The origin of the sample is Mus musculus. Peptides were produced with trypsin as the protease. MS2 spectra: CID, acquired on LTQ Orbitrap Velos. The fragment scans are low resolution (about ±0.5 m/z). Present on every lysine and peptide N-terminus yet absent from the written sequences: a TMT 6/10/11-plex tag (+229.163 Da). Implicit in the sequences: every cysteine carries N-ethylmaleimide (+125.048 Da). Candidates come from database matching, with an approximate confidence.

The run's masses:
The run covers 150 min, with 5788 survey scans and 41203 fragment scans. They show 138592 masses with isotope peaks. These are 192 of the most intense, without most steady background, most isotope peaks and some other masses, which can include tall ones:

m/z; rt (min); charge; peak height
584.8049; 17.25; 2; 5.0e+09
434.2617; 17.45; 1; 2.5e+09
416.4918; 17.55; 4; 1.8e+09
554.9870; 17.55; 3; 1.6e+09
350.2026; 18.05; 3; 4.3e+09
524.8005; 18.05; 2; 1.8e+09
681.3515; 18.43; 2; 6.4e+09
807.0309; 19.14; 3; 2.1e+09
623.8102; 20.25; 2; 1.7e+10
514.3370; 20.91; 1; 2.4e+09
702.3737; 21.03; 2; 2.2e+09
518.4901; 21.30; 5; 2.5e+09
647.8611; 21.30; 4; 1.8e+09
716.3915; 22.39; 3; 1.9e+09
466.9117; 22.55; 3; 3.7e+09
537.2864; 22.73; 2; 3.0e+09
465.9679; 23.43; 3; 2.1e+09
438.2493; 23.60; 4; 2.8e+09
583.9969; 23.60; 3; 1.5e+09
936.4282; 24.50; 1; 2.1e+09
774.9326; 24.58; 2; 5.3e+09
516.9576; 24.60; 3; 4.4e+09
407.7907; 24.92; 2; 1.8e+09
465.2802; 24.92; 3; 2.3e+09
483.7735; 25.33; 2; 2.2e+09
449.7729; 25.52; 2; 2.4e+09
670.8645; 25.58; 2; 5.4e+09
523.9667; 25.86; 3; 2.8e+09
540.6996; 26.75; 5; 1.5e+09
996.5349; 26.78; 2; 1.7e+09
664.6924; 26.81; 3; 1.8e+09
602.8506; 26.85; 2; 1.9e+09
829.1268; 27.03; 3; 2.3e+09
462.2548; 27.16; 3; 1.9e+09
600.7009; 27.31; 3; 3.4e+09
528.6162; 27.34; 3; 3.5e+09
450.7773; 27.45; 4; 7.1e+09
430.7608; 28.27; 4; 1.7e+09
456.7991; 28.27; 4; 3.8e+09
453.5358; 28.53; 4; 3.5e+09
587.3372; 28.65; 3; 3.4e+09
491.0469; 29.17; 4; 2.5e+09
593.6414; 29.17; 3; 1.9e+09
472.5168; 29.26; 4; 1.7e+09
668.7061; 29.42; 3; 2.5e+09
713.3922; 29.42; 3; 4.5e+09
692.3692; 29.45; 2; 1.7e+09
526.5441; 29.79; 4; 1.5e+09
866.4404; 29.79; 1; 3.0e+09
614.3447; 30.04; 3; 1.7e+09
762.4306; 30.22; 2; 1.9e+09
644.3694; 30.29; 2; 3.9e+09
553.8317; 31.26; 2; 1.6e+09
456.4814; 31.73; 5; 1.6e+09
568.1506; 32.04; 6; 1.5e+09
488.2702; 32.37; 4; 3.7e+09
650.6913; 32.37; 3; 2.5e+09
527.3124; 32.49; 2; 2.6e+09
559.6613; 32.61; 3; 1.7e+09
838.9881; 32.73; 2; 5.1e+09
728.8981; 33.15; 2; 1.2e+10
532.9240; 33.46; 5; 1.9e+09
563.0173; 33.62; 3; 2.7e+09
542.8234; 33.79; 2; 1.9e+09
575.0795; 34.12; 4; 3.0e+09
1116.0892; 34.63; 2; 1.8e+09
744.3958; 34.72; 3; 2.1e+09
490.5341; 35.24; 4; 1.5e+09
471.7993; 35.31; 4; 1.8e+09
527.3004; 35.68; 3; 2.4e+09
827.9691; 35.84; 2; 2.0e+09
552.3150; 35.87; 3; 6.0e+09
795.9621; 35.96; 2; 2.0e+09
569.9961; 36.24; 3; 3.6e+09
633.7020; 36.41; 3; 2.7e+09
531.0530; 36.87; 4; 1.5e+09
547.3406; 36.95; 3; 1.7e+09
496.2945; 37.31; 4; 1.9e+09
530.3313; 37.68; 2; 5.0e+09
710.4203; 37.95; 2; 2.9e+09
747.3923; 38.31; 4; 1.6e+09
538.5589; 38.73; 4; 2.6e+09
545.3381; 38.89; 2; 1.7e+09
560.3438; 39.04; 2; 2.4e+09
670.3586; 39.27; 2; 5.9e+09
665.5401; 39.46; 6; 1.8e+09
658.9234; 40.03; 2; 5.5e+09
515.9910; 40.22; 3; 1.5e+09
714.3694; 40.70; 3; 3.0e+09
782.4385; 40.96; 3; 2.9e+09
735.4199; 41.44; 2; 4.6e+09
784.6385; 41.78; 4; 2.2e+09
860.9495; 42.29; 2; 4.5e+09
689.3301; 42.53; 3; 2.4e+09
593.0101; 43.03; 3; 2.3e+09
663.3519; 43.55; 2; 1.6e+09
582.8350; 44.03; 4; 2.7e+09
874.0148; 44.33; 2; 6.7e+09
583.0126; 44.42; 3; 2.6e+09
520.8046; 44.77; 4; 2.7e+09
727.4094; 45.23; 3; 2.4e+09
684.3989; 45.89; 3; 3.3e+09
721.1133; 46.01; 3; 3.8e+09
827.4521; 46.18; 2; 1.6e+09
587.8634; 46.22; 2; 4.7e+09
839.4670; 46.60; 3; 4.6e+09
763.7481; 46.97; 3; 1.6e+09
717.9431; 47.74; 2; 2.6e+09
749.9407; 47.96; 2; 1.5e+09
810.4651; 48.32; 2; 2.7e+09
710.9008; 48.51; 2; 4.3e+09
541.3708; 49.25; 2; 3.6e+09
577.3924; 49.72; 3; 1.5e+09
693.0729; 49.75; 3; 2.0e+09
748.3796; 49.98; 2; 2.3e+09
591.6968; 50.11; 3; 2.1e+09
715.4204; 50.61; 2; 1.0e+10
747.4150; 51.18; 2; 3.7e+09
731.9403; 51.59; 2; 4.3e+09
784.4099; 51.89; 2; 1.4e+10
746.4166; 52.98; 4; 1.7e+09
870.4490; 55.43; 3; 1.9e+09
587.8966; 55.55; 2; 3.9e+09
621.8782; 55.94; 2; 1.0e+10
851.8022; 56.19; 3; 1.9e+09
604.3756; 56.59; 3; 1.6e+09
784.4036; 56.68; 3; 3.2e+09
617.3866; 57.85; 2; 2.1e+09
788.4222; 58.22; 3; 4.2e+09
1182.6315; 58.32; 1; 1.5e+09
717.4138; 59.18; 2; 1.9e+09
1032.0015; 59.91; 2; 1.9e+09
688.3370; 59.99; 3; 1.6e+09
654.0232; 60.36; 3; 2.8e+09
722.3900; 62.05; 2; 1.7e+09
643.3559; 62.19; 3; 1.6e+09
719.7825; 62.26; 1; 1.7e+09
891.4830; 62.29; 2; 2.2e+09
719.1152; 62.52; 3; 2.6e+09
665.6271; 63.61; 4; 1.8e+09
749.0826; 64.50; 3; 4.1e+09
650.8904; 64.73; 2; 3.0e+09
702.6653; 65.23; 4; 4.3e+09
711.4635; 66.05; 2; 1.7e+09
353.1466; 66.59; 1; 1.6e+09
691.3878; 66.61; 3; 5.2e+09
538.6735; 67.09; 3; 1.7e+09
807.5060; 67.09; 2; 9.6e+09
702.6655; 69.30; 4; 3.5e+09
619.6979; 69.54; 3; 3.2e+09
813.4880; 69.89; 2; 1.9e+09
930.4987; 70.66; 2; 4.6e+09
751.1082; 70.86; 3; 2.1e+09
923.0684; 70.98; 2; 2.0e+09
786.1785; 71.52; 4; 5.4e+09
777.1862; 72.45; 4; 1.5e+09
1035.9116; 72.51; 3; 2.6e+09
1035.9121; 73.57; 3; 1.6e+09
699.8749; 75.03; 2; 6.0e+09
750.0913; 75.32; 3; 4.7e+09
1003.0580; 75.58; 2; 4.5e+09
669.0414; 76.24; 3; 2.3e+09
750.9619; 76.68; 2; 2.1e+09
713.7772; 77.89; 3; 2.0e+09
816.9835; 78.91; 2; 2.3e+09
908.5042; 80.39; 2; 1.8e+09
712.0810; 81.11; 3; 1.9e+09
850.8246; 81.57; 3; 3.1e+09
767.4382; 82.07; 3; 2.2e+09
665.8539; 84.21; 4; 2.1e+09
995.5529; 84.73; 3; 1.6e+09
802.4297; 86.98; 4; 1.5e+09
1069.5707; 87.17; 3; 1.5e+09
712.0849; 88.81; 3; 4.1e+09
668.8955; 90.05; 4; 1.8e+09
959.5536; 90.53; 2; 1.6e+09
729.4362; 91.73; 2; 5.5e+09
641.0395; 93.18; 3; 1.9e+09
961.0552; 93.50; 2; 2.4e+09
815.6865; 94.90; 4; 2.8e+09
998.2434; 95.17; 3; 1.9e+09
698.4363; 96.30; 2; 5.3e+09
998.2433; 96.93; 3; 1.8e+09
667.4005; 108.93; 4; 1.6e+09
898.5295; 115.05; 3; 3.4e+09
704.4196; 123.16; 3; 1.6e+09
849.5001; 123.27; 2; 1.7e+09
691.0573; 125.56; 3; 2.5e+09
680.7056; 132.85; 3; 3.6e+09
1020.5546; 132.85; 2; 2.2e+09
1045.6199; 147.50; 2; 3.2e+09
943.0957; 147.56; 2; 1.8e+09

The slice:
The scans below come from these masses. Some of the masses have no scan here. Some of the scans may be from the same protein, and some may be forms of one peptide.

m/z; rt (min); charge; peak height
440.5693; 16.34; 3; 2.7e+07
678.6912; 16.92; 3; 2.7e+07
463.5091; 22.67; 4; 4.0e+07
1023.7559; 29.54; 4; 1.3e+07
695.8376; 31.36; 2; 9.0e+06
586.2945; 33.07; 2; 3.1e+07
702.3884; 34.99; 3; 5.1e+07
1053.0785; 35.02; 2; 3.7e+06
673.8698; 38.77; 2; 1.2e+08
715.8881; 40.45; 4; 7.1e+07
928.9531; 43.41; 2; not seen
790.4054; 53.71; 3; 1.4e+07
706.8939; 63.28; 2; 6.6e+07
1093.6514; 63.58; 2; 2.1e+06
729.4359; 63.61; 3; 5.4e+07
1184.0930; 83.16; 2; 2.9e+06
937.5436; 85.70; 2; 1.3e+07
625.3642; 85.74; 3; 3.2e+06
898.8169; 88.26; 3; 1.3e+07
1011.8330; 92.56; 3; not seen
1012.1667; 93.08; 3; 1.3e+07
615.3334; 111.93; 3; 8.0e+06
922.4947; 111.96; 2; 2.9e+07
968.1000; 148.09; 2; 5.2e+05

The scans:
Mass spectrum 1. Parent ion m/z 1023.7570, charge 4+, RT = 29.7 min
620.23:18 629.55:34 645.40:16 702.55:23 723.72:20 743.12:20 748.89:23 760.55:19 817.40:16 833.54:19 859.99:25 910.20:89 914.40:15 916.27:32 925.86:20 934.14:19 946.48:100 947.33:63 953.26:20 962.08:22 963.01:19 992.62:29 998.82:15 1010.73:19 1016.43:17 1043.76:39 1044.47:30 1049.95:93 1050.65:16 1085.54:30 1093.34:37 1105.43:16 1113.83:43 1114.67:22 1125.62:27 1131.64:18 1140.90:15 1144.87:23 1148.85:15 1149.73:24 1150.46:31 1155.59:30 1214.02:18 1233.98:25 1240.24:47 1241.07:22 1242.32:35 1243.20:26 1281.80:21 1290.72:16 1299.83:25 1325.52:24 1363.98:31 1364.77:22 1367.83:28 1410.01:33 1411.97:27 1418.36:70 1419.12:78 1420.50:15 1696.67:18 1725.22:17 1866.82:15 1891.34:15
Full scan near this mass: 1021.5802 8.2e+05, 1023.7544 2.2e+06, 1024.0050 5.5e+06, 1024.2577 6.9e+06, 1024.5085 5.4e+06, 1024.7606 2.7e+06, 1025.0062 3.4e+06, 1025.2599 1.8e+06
Peak annotations: y10++ (629.55); y15++ (914.40); y19++ (1113.83); y21++ (1214.02); y22++ (1242.32); y29+++ (1049.95); y35+++ (1240.24); b7 (817.40); b8 (946.48); b12 (1325.52); b18 (1866.82); b18++ (934.14); b26++ (1367.83); b27++ (1418.36); y4 or b5 (645.40); y5 or b6 (702.55); b9 or y29-H2O+++ (1043.76); b8 isotope (947.33)
Best candidate: SGIGTGDEPGPQGLNGEAGPEDPSRETPSQENGPTAK
Assignment confidence: strong, 90%
Protein: Protein phosphatase 1G (Ppm1g, Q61074)

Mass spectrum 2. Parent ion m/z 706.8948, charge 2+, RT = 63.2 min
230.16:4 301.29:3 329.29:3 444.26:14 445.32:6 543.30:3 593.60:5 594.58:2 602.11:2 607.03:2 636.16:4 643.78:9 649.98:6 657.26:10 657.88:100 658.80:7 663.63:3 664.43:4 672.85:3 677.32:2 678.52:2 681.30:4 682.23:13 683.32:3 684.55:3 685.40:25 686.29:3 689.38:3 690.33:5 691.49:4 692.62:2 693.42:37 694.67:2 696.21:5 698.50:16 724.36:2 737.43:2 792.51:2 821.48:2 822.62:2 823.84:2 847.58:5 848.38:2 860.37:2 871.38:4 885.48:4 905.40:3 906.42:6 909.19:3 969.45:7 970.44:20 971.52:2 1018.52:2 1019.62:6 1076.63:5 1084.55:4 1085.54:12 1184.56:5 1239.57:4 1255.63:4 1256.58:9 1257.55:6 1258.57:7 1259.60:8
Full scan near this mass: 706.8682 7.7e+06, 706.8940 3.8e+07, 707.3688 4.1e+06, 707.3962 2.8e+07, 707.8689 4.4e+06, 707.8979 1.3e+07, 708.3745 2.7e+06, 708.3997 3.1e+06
Peak annotations: y8 (969.45); y9 (1084.55); b1 (329.29); b2 (444.26); b3 (543.30); b4 (690.33); b6 (905.40); b7 (1018.52); a1 (301.29)
Best candidate: VDVFTNLGYR
Assignment confidence: moderate, 65%
Protein: THO complex subunit 6 homolog (Thoc6, Q5U4D9), if the peptide is right

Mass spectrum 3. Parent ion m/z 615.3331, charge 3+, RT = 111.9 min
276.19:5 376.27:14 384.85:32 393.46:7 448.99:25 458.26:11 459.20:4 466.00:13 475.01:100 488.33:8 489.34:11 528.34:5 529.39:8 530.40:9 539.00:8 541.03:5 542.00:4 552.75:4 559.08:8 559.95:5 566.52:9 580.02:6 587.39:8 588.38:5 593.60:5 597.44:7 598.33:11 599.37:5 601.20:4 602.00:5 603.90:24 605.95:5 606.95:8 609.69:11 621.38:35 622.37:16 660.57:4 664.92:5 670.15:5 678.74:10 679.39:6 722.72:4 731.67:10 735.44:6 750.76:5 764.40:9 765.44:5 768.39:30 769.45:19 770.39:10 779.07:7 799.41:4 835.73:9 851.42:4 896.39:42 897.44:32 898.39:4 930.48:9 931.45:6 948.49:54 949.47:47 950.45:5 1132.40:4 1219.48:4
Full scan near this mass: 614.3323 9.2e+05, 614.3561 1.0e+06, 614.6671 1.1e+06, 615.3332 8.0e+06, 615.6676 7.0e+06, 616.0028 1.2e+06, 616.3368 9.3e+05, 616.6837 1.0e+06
Peak annotations: y4 (488.33); y6 (764.40); y7 (851.42); y8 (948.49); y8++ (475.01); y9++ (539.00); b2 (458.26); b3 (621.38); b4 (768.39); b4++ (384.85); b5 (896.39); b9++ (678.74); b11++ (779.07); b12++ (835.73); y8-H2O (930.48); parent-H2O+++ (609.69); b2 isotope (459.20); b3 isotope (622.37); y6 isotope (765.44); b4 isotope (769.45)
Best candidate: LDYFQPSFESLIR
Assignment confidence: very strong, 99%
Protein: Bridging integrator 3 (Bin3, Q9JI08)

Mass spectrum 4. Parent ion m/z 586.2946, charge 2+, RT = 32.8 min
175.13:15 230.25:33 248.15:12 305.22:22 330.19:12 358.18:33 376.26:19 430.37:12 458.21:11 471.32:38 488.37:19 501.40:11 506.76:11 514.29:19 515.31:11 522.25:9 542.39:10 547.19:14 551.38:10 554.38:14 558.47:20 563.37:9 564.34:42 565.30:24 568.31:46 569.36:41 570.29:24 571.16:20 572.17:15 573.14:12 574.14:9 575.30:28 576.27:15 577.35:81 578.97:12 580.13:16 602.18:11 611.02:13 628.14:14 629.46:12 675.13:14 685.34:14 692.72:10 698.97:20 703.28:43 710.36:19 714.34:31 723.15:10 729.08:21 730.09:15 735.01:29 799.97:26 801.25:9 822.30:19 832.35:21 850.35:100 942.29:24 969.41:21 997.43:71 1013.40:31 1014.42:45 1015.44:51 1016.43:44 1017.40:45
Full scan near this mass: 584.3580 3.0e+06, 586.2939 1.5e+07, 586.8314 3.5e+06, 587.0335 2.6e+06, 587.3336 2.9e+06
Peak annotations: y1 (175.13); y4 (570.29); y6 (714.34); y6++ (358.18); b1 (458.21); b3 (602.18); b4 (703.28); b5 (850.35); b6 (997.43); b4-H2O (685.34); b5-H2O (832.35); a6 (969.41); parent-H2O++ (577.35)
Best candidate: CGSTFFR
Assignment confidence: very strong, 98%
Protein: Calcium uptake protein 2, mitochondrial (Micu2, Q8CD10)

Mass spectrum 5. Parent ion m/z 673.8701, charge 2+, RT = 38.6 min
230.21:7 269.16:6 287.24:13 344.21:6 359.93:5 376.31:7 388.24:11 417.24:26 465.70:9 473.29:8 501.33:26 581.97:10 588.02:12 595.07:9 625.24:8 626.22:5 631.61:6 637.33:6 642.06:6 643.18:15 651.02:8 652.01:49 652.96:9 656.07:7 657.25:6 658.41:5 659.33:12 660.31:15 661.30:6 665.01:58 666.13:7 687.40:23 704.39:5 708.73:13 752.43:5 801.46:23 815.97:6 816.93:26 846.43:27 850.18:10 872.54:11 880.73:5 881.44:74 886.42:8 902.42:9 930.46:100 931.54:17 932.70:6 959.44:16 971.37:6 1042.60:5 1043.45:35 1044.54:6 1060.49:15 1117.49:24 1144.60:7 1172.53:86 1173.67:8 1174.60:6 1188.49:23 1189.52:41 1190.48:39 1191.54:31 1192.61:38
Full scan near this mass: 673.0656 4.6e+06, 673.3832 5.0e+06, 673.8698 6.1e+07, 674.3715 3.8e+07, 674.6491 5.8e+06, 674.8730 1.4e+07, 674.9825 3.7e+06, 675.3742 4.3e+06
Peak annotations: y3 (417.24); y5 (660.31); y6 (846.43); y7 (959.44); y8 (1060.49); b1 (287.24); b2 (388.24); b3 (501.33); b4 (687.40); b5 (801.46); b6 (930.46); b7 (1043.45); b8 (1172.53); y8-H2O (1042.60); a3 (473.29); a8 (1144.60); parent-H2O++ (665.01); y5 isotope (661.30); b6 isotope (931.54); b7 isotope (1044.54); b8 isotope (1173.67)
Best candidate: GTLWNEIER
Assignment confidence: very strong, 99%
Protein: Serine/threonine-protein kinase 16 (Stk16, O88697)

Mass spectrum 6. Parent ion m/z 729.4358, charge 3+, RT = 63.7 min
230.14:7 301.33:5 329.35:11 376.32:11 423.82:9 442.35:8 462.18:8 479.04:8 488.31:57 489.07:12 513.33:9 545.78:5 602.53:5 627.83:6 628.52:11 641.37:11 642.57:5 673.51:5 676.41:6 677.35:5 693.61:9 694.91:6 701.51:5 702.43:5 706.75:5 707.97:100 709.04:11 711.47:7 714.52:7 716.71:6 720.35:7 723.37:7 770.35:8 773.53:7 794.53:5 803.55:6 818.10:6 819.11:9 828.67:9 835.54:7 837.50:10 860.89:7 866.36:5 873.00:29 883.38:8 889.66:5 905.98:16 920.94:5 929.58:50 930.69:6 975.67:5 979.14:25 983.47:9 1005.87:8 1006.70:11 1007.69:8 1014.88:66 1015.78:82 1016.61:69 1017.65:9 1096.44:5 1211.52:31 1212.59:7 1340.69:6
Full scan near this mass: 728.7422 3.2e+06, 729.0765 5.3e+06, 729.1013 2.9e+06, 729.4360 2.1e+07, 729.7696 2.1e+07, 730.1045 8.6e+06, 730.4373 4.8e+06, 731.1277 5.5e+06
Peak annotations: y1 (376.32); y3++ (423.82); y4 (975.67); y4++ (488.31); y5++ (545.78); y6++ (602.53); y8++ (773.53); y9++ (837.50); y10++ (873.00); y11++ (929.58); b1 (329.35); b2 (442.35); b3 (513.33); b4 (641.37); b6 (983.47); b7 (1096.44); b8 (1211.52); b9 (1340.69); b11++ (905.98); y9-H2O++ or y3-H2O (828.67); b4 isotope (642.57); b8 isotope (1212.59)
Best candidate: VLAQCNIDELKK
Assignment confidence: very strong, 99%
Protein: Kinase D-interacting substrate of 220 kDa (Kidins220, E9Q9B7)

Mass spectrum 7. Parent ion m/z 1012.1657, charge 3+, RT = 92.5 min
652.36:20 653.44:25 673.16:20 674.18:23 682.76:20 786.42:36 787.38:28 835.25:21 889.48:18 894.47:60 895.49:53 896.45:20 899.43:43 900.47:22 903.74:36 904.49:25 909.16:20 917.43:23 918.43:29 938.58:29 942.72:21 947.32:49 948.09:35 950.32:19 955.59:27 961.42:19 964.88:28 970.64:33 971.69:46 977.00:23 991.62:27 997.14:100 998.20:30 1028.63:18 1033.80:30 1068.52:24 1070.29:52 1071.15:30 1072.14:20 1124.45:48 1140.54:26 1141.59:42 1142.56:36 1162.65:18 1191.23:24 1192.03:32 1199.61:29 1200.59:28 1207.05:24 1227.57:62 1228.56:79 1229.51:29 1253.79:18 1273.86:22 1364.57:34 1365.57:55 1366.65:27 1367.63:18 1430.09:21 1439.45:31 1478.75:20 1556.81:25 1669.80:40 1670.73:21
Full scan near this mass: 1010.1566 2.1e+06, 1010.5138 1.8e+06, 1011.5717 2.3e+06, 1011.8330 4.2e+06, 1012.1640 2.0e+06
Peak annotations: y6 (652.36); y8 (894.47); y10 (1140.54); y11 (1227.57); y12 (1364.57); y12++ (682.76); y15++ (917.43); y20++ (1124.45); b7 (971.69); b8 (1028.63); b12 (1556.81); b13 (1669.80); b14++ (903.74); b15++ (947.32); b17++ (1070.29); b19++ (1192.03); b24++ (1430.09); b9-NH3 (1068.52); b15-H2O++ (938.58); b13 isotope (1670.73)
Best candidate: EN[Deamidated]SLILAGGDCQLHSMDLETGAFTR as its M+1 isotope
Assignment confidence: weak, 45%
Other possibilities: ENSLILAGGDCQLHSMDLETGAFTR as its M+2 isotope (very weak, 35%); ENSLILAGGDCQ[Deamidated]LHSMDLETGAFTR as its M+1 isotope (very weak, 10%)
A deamidated peptide is hard to tell from a heavier isotope of the unmodified one.
Protein: THO complex subunit 6 homolog (Thoc6, Q5U4D9)

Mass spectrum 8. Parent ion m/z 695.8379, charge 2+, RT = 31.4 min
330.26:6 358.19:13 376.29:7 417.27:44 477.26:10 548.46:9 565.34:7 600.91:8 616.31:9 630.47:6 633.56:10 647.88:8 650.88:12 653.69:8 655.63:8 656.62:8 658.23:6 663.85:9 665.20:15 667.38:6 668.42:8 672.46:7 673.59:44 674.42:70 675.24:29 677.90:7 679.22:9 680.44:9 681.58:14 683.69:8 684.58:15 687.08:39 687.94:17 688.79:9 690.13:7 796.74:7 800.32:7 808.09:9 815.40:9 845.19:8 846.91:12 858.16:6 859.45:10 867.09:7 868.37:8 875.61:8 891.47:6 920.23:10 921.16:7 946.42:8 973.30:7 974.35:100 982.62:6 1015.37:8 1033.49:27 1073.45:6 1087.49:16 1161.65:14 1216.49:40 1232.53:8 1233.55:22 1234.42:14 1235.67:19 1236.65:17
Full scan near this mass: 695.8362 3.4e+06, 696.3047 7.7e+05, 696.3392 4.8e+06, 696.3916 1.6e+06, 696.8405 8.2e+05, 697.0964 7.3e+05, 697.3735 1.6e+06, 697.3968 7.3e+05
Peak annotations: y7 (1033.49); b1 (358.19); b4 (859.45); b5 (974.35); b6 (1087.49); b7 (1216.49); a1 (330.26); y3 or a2 (417.27); parent-H2O++ (687.08)
Best candidate: QSCWDLER
Assignment confidence: very strong, 99%
Protein: Golgin A3 (Golga3, E9QP99)

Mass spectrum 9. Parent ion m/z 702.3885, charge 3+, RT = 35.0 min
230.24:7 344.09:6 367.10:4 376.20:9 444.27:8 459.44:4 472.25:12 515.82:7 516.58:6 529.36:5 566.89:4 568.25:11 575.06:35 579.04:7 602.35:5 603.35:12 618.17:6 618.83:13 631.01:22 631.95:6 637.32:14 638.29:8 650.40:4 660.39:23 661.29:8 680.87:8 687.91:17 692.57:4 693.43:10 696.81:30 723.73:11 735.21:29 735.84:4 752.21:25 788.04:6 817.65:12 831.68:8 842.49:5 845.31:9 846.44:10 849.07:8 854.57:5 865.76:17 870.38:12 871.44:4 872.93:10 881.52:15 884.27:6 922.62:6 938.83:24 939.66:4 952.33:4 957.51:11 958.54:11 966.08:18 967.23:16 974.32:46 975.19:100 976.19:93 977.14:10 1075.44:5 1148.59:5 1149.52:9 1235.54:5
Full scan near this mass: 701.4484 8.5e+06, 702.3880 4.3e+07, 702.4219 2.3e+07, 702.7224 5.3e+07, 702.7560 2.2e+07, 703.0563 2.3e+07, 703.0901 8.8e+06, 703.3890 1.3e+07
Peak annotations: y5 (637.32); y8 (1148.59); y8++ (575.06); y9 (1235.54); y9++ (618.83); y11++ (723.73); y12++ (752.21); y13++ (817.65); y14++ (881.52); b1 (344.09); b2 (472.25); b3 (603.35); b4 (660.39); b6 (870.38); b7 (957.51); b10++ (735.21); b12++ (849.07); b13++ (922.62); b14++ (966.08); a2 (444.27); a6 (842.49); y14-NH3++ or y14-H2O++ (872.93); parent-H2O+++ (696.81); b4 isotope (661.29); b6 isotope (871.44)
Best candidate: NQMGPISPGKPMFSR
Assignment confidence: very strong, 99%
Protein: Constitutive coactivator of PPAR-gamma-like protein 2 (Fam120c, Q8C3F2)

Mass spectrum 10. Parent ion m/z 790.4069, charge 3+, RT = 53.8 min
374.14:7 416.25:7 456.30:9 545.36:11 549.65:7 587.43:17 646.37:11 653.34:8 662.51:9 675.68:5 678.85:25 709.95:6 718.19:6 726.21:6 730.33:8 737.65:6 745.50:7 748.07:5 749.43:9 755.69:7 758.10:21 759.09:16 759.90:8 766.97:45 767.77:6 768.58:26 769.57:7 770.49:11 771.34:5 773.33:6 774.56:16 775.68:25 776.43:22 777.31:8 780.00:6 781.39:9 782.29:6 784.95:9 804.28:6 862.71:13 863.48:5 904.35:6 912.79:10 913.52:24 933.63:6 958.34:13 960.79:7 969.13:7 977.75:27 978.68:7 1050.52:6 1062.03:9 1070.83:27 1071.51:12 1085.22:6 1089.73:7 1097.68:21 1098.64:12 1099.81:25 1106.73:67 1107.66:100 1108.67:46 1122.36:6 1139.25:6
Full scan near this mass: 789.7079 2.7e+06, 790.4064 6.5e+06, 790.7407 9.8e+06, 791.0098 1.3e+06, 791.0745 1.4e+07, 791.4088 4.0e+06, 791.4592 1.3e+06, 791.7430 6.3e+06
Peak annotations: y6 (933.63); y13++ (912.79); y14++ (977.75); b1 (416.25); b2 (545.36); b6 (1122.36); b8++ (662.51); b8-H2O++ (653.34); b9-H2O++ (709.95); y3 or b3 (646.37); y12++ or b12++ (862.71)
Best candidate: WETFCTNSLGETNKR
Assignment confidence: very strong, 98%
Protein: Serine/threonine-protein phosphatase 6 regulatory subunit 3 (Ppp6r3, Q922D4)

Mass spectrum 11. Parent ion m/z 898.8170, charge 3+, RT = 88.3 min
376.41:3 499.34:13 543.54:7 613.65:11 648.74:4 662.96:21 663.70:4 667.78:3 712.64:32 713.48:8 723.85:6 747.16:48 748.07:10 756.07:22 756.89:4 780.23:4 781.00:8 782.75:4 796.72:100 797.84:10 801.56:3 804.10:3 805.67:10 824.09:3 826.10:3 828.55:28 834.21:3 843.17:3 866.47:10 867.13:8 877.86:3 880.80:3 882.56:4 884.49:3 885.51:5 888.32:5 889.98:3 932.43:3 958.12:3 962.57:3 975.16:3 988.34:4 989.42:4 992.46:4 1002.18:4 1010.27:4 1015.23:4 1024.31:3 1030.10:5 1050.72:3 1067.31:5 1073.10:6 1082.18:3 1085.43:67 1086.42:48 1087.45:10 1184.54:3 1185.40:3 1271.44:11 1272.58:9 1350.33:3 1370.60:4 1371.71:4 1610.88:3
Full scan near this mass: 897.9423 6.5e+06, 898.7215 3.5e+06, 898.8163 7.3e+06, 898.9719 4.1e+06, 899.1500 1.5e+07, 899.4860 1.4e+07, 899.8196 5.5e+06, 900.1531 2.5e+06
Peak annotations: y8 (988.34); y9 (1085.43); y9++ (543.54); y10 (1184.54); y11 (1271.44); y12 (1370.60); b4 (882.56); b5++ (499.34); b6++ (613.65); b7++ (662.96); b8++ (712.64); b9++ (756.07); b10++ (805.67); b9-H2O++ (747.16); b10-H2O++ (796.72); y9 isotope (1086.42); y11 isotope (1272.58); y12 isotope (1371.71)
Best candidate: KPVVDCVVSVPSFYTDAER
Assignment confidence: strong, 90%
Protein: Heat shock 70 kDa protein 4 (Hspa4, Q61316)

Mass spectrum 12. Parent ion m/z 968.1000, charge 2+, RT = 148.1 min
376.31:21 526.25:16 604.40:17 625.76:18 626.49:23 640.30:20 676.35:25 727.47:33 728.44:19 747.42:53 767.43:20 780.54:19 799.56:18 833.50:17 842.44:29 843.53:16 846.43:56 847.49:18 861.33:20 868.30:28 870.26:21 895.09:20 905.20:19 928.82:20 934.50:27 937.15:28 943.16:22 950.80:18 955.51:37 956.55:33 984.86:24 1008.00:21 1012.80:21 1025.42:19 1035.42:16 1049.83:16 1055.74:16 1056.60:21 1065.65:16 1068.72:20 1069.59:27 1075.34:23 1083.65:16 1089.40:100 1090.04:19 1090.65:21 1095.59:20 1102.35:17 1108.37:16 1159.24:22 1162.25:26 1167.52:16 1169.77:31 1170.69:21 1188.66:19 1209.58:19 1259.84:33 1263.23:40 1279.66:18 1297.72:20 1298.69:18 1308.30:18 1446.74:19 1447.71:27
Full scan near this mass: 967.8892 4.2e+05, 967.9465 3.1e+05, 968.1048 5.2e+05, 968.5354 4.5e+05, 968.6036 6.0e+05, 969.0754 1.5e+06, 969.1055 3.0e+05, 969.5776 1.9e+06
Peak annotations: y1 (376.31); y5 (780.54); y8 (1089.40); y9 (1188.66); y10 (1259.84); b3 (676.35); b4 (747.42); b5 (846.43); b7 (1056.60); b5 isotope (847.49)
Best candidate: WFLAVPLVSLGFK
Assignment confidence: very strong, 99%
Protein: NADH dehydrogenase [ubiquinone] 1 alpha subcomplex subunit 9, mitochondrial (Ndufa9, Q9DC69)

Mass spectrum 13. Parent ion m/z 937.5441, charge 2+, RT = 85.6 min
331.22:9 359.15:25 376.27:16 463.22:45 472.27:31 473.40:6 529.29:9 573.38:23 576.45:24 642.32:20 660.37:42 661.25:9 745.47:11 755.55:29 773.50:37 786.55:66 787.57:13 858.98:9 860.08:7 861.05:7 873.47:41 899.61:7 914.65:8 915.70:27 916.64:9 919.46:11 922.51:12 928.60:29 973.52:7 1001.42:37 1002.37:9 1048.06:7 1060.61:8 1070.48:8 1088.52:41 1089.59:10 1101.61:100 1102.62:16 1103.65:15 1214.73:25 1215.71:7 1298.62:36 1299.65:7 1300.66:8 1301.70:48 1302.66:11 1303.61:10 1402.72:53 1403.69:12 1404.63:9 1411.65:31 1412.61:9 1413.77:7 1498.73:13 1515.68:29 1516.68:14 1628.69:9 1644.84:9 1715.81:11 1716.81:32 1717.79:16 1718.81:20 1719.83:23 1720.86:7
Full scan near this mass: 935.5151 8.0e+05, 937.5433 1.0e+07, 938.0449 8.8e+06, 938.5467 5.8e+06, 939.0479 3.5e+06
Peak annotations: y1 (376.27); y2 (463.22); y3 (576.45); y5 (786.55); y6 (873.47); y7 (1101.61); y8 (1214.73); y9 (1301.70); y10 (1402.72); y11 (1515.68); b1 (359.15); b2 (472.27); b3 (573.38); b4 (660.37); b5 (773.50); b6 (1001.42); b7 (1088.52); b9 (1298.62); b10 (1411.65); b11 (1498.73); b4-H2O (642.32); b5-H2O (755.55); b7-H2O (1070.48); a1 (331.22); a5 (745.47); a6 (973.52); a7 (1060.61); parent-H2O++ (928.60); b2 isotope (473.40); b4 isotope (661.25); y5 isotope (787.57); b6 isotope (1002.37); b7 isotope (1089.59); y7 isotope (1102.62); y8 isotope (1215.71); b9 isotope (1299.65); y9 isotope (1302.66); y10 isotope (1403.69); b10 isotope (1412.61); y11 isotope (1516.68)
Best candidate: ELTSICSPIISK
Assignment confidence: very strong, 99%
Protein: Heat shock 70 kDa protein 4 (Hspa4, Q61316)

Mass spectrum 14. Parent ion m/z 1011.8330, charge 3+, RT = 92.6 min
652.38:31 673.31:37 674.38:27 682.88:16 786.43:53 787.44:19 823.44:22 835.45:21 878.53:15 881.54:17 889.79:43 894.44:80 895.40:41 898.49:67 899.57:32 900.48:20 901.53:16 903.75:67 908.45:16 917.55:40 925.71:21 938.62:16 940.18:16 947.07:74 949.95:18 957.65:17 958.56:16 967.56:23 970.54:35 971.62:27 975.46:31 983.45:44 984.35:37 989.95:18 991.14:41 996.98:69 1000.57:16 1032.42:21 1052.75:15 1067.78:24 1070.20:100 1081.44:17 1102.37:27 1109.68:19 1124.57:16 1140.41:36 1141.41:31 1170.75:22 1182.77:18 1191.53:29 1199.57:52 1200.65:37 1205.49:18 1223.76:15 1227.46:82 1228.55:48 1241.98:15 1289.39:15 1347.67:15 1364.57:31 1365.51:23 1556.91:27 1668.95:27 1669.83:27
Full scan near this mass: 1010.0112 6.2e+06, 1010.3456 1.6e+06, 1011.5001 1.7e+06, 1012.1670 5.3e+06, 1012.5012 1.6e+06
Peak annotations: y6 (652.38); y8 (894.44); y10 (1140.41); y11 (1227.46); y12 (1364.57); y12++ (682.88); y16++ (975.46); y18++ (1032.42); y19++ (1067.78); y20++ (1124.57); b4 (673.31); b5 (786.43); b7 (970.54); b10 (1199.57); b13++ (835.45); b14++ (903.75); b19++ (1191.53); b20++ (1241.98); b6-H2O (881.54); b15-H2O++ (938.62); b5 isotope (787.44); y8 isotope (895.40); b7 isotope (971.62); y10 isotope (1141.41); b10 isotope (1200.65); y11 isotope (1228.55); y12 isotope (1365.51)
Best candidate: ENSLILAGGDCQ[Deamidated]LHSMDLETGAFTR
Assignment confidence: weak, 45%
Other possibilities: ENSLILAGGDCQLHSMDLETGAFTR as its M+1 isotope (weak, 40%)
A deamidated peptide is hard to tell from a heavier isotope of the unmodified one.
Protein: THO complex subunit 6 homolog (Thoc6, Q5U4D9)

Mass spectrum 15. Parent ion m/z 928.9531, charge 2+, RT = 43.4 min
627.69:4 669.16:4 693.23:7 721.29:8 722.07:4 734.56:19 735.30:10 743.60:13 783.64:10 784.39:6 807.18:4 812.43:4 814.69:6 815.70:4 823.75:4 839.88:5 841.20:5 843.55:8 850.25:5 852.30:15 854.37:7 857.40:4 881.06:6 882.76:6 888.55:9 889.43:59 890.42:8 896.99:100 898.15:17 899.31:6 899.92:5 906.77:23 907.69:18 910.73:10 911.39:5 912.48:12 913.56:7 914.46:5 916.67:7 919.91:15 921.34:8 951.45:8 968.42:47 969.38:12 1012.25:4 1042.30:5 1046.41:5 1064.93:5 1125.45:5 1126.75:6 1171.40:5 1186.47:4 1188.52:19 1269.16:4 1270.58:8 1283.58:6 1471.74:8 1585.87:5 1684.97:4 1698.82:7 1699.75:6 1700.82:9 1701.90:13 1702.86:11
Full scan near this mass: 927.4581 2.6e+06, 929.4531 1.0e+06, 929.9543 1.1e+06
Peak annotations: y7 (669.16); y8 (784.39); y10 (968.42); y12 (1186.47); y13 (1283.58); b6 (889.43); b9 (1188.52); b12 (1471.74); b13 (1585.87); y9-NH3 (854.37); y10-NH3 (951.45); b9-NH3 (1171.40); parent-H2O++ (919.91); b6 isotope (890.42)
Best candidate: TDQPSMPSDPSVNGPV
Assignment confidence: strong, 90%
Protein: Serine/threonine-protein phosphatase 6 regulatory subunit 3 (Ppp6r3, Q922D4)

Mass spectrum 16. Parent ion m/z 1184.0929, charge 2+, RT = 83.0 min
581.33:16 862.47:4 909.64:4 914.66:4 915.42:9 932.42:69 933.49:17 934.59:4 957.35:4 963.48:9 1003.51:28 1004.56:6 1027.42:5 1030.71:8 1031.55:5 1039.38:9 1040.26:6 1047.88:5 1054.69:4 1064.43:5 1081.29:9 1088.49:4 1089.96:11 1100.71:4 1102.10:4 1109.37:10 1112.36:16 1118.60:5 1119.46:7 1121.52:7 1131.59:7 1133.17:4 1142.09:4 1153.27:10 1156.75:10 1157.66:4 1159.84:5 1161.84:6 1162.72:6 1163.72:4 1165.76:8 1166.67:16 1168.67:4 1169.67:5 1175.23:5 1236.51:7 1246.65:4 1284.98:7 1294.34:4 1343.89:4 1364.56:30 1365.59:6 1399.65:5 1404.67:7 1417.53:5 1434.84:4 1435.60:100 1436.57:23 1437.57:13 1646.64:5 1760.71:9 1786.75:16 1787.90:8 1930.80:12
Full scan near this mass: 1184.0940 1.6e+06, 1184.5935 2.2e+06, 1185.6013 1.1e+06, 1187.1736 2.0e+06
Peak annotations: y9 (932.42); y10 (1003.51); y11 (1131.59); y12 (1246.65); y14 (1404.67); y18 (1786.75); b3 (581.33); b6 (862.47); b7 (963.48); b9 (1121.52); b10 (1236.51); b11 (1364.56); b12 (1435.60); b14 (1646.64); b15 (1760.71); b17 (1930.80); y9-NH3 (915.42); b12-H2O (1417.53); y9 isotope (933.49); y10 isotope (1004.56); b11 isotope (1365.59); b12 isotope (1436.57); y18 isotope (1787.90)
Best candidate: YSTPPSTSADQAPNNGLFTGL
Assignment confidence: very strong, 99%
Protein: Vacuolar fusion protein MON1 homolog B (Mon1b, Q8BMQ8)

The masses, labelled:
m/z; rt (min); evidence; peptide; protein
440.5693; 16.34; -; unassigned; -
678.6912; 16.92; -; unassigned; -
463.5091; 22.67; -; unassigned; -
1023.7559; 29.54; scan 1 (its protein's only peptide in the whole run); SGIGTGDEPGPQGLNGEAGPEDPSRETPSQENGPTAK; Ppm1g (rests on one peptide)
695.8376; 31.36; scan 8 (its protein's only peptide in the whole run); QSCWDLER; Golga3 (rests on one peptide)
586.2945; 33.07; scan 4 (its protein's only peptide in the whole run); CGSTFFR; Micu2 (rests on one peptide)
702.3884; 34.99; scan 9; NQMGPISPGKPMFSR; Fam120c
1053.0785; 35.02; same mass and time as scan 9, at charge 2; NQMGPISPGKPMFSR; Fam120c
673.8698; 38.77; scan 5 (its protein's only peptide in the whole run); GTLWNEIER; Stk16 (rests on one peptide)
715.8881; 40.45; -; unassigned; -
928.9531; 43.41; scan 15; TDQPSMPSDPSVNGPV; Ppp6r3
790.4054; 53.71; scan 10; WETFCTNSLGETNKR; Ppp6r3
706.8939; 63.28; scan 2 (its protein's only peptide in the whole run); VDVFTNLGYR (uncertain); Thoc6, if the peptide is right (rests on one peptide)
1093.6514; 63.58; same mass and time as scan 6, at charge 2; VLAQCNIDELKK; Kidins220
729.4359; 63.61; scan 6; VLAQCNIDELKK; Kidins220
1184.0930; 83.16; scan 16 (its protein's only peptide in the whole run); YSTPPSTSADQAPNNGLFTGL; Mon1b (rests on one peptide)
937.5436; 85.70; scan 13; ELTSICSPIISK; Hspa4
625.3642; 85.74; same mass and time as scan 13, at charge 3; ELTSICSPIISK; Hspa4
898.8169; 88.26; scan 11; KPVVDCVVSVPSFYTDAER; Hspa4
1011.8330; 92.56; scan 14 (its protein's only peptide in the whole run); ENSLILAGGDCQ[Deamidated]LHSMDLETGAFTR (uncertain); Thoc6 (rests on one peptide)
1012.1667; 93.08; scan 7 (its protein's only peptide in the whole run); EN[Deamidated]SLILAGGDCQLHSMDLETGAFTR as its M+1 isotope (uncertain); Thoc6 (rests on one peptide)
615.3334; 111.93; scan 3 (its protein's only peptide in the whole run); LDYFQPSFESLIR; Bin3 (rests on one peptide)
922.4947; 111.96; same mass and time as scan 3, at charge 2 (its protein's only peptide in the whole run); LDYFQPSFESLIR; Bin3 (rests on one peptide)
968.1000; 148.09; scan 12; WFLAVPLVSLGFK; Ndufa9

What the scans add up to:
- Scans 10 and 15: 2 peptides of Serine/threonine-protein phosphatase 6 regulatory subunit 3 (Ppp6r3, Q922D4). These scans cover residues 496-510 and 829-844 of its 844 residues.
- Scans 11 and 13: 2 peptides of Heat shock 70 kDa protein 4 (Hspa4, Q61316). These scans cover residues 135-153 and 775-786 of its 841 residues.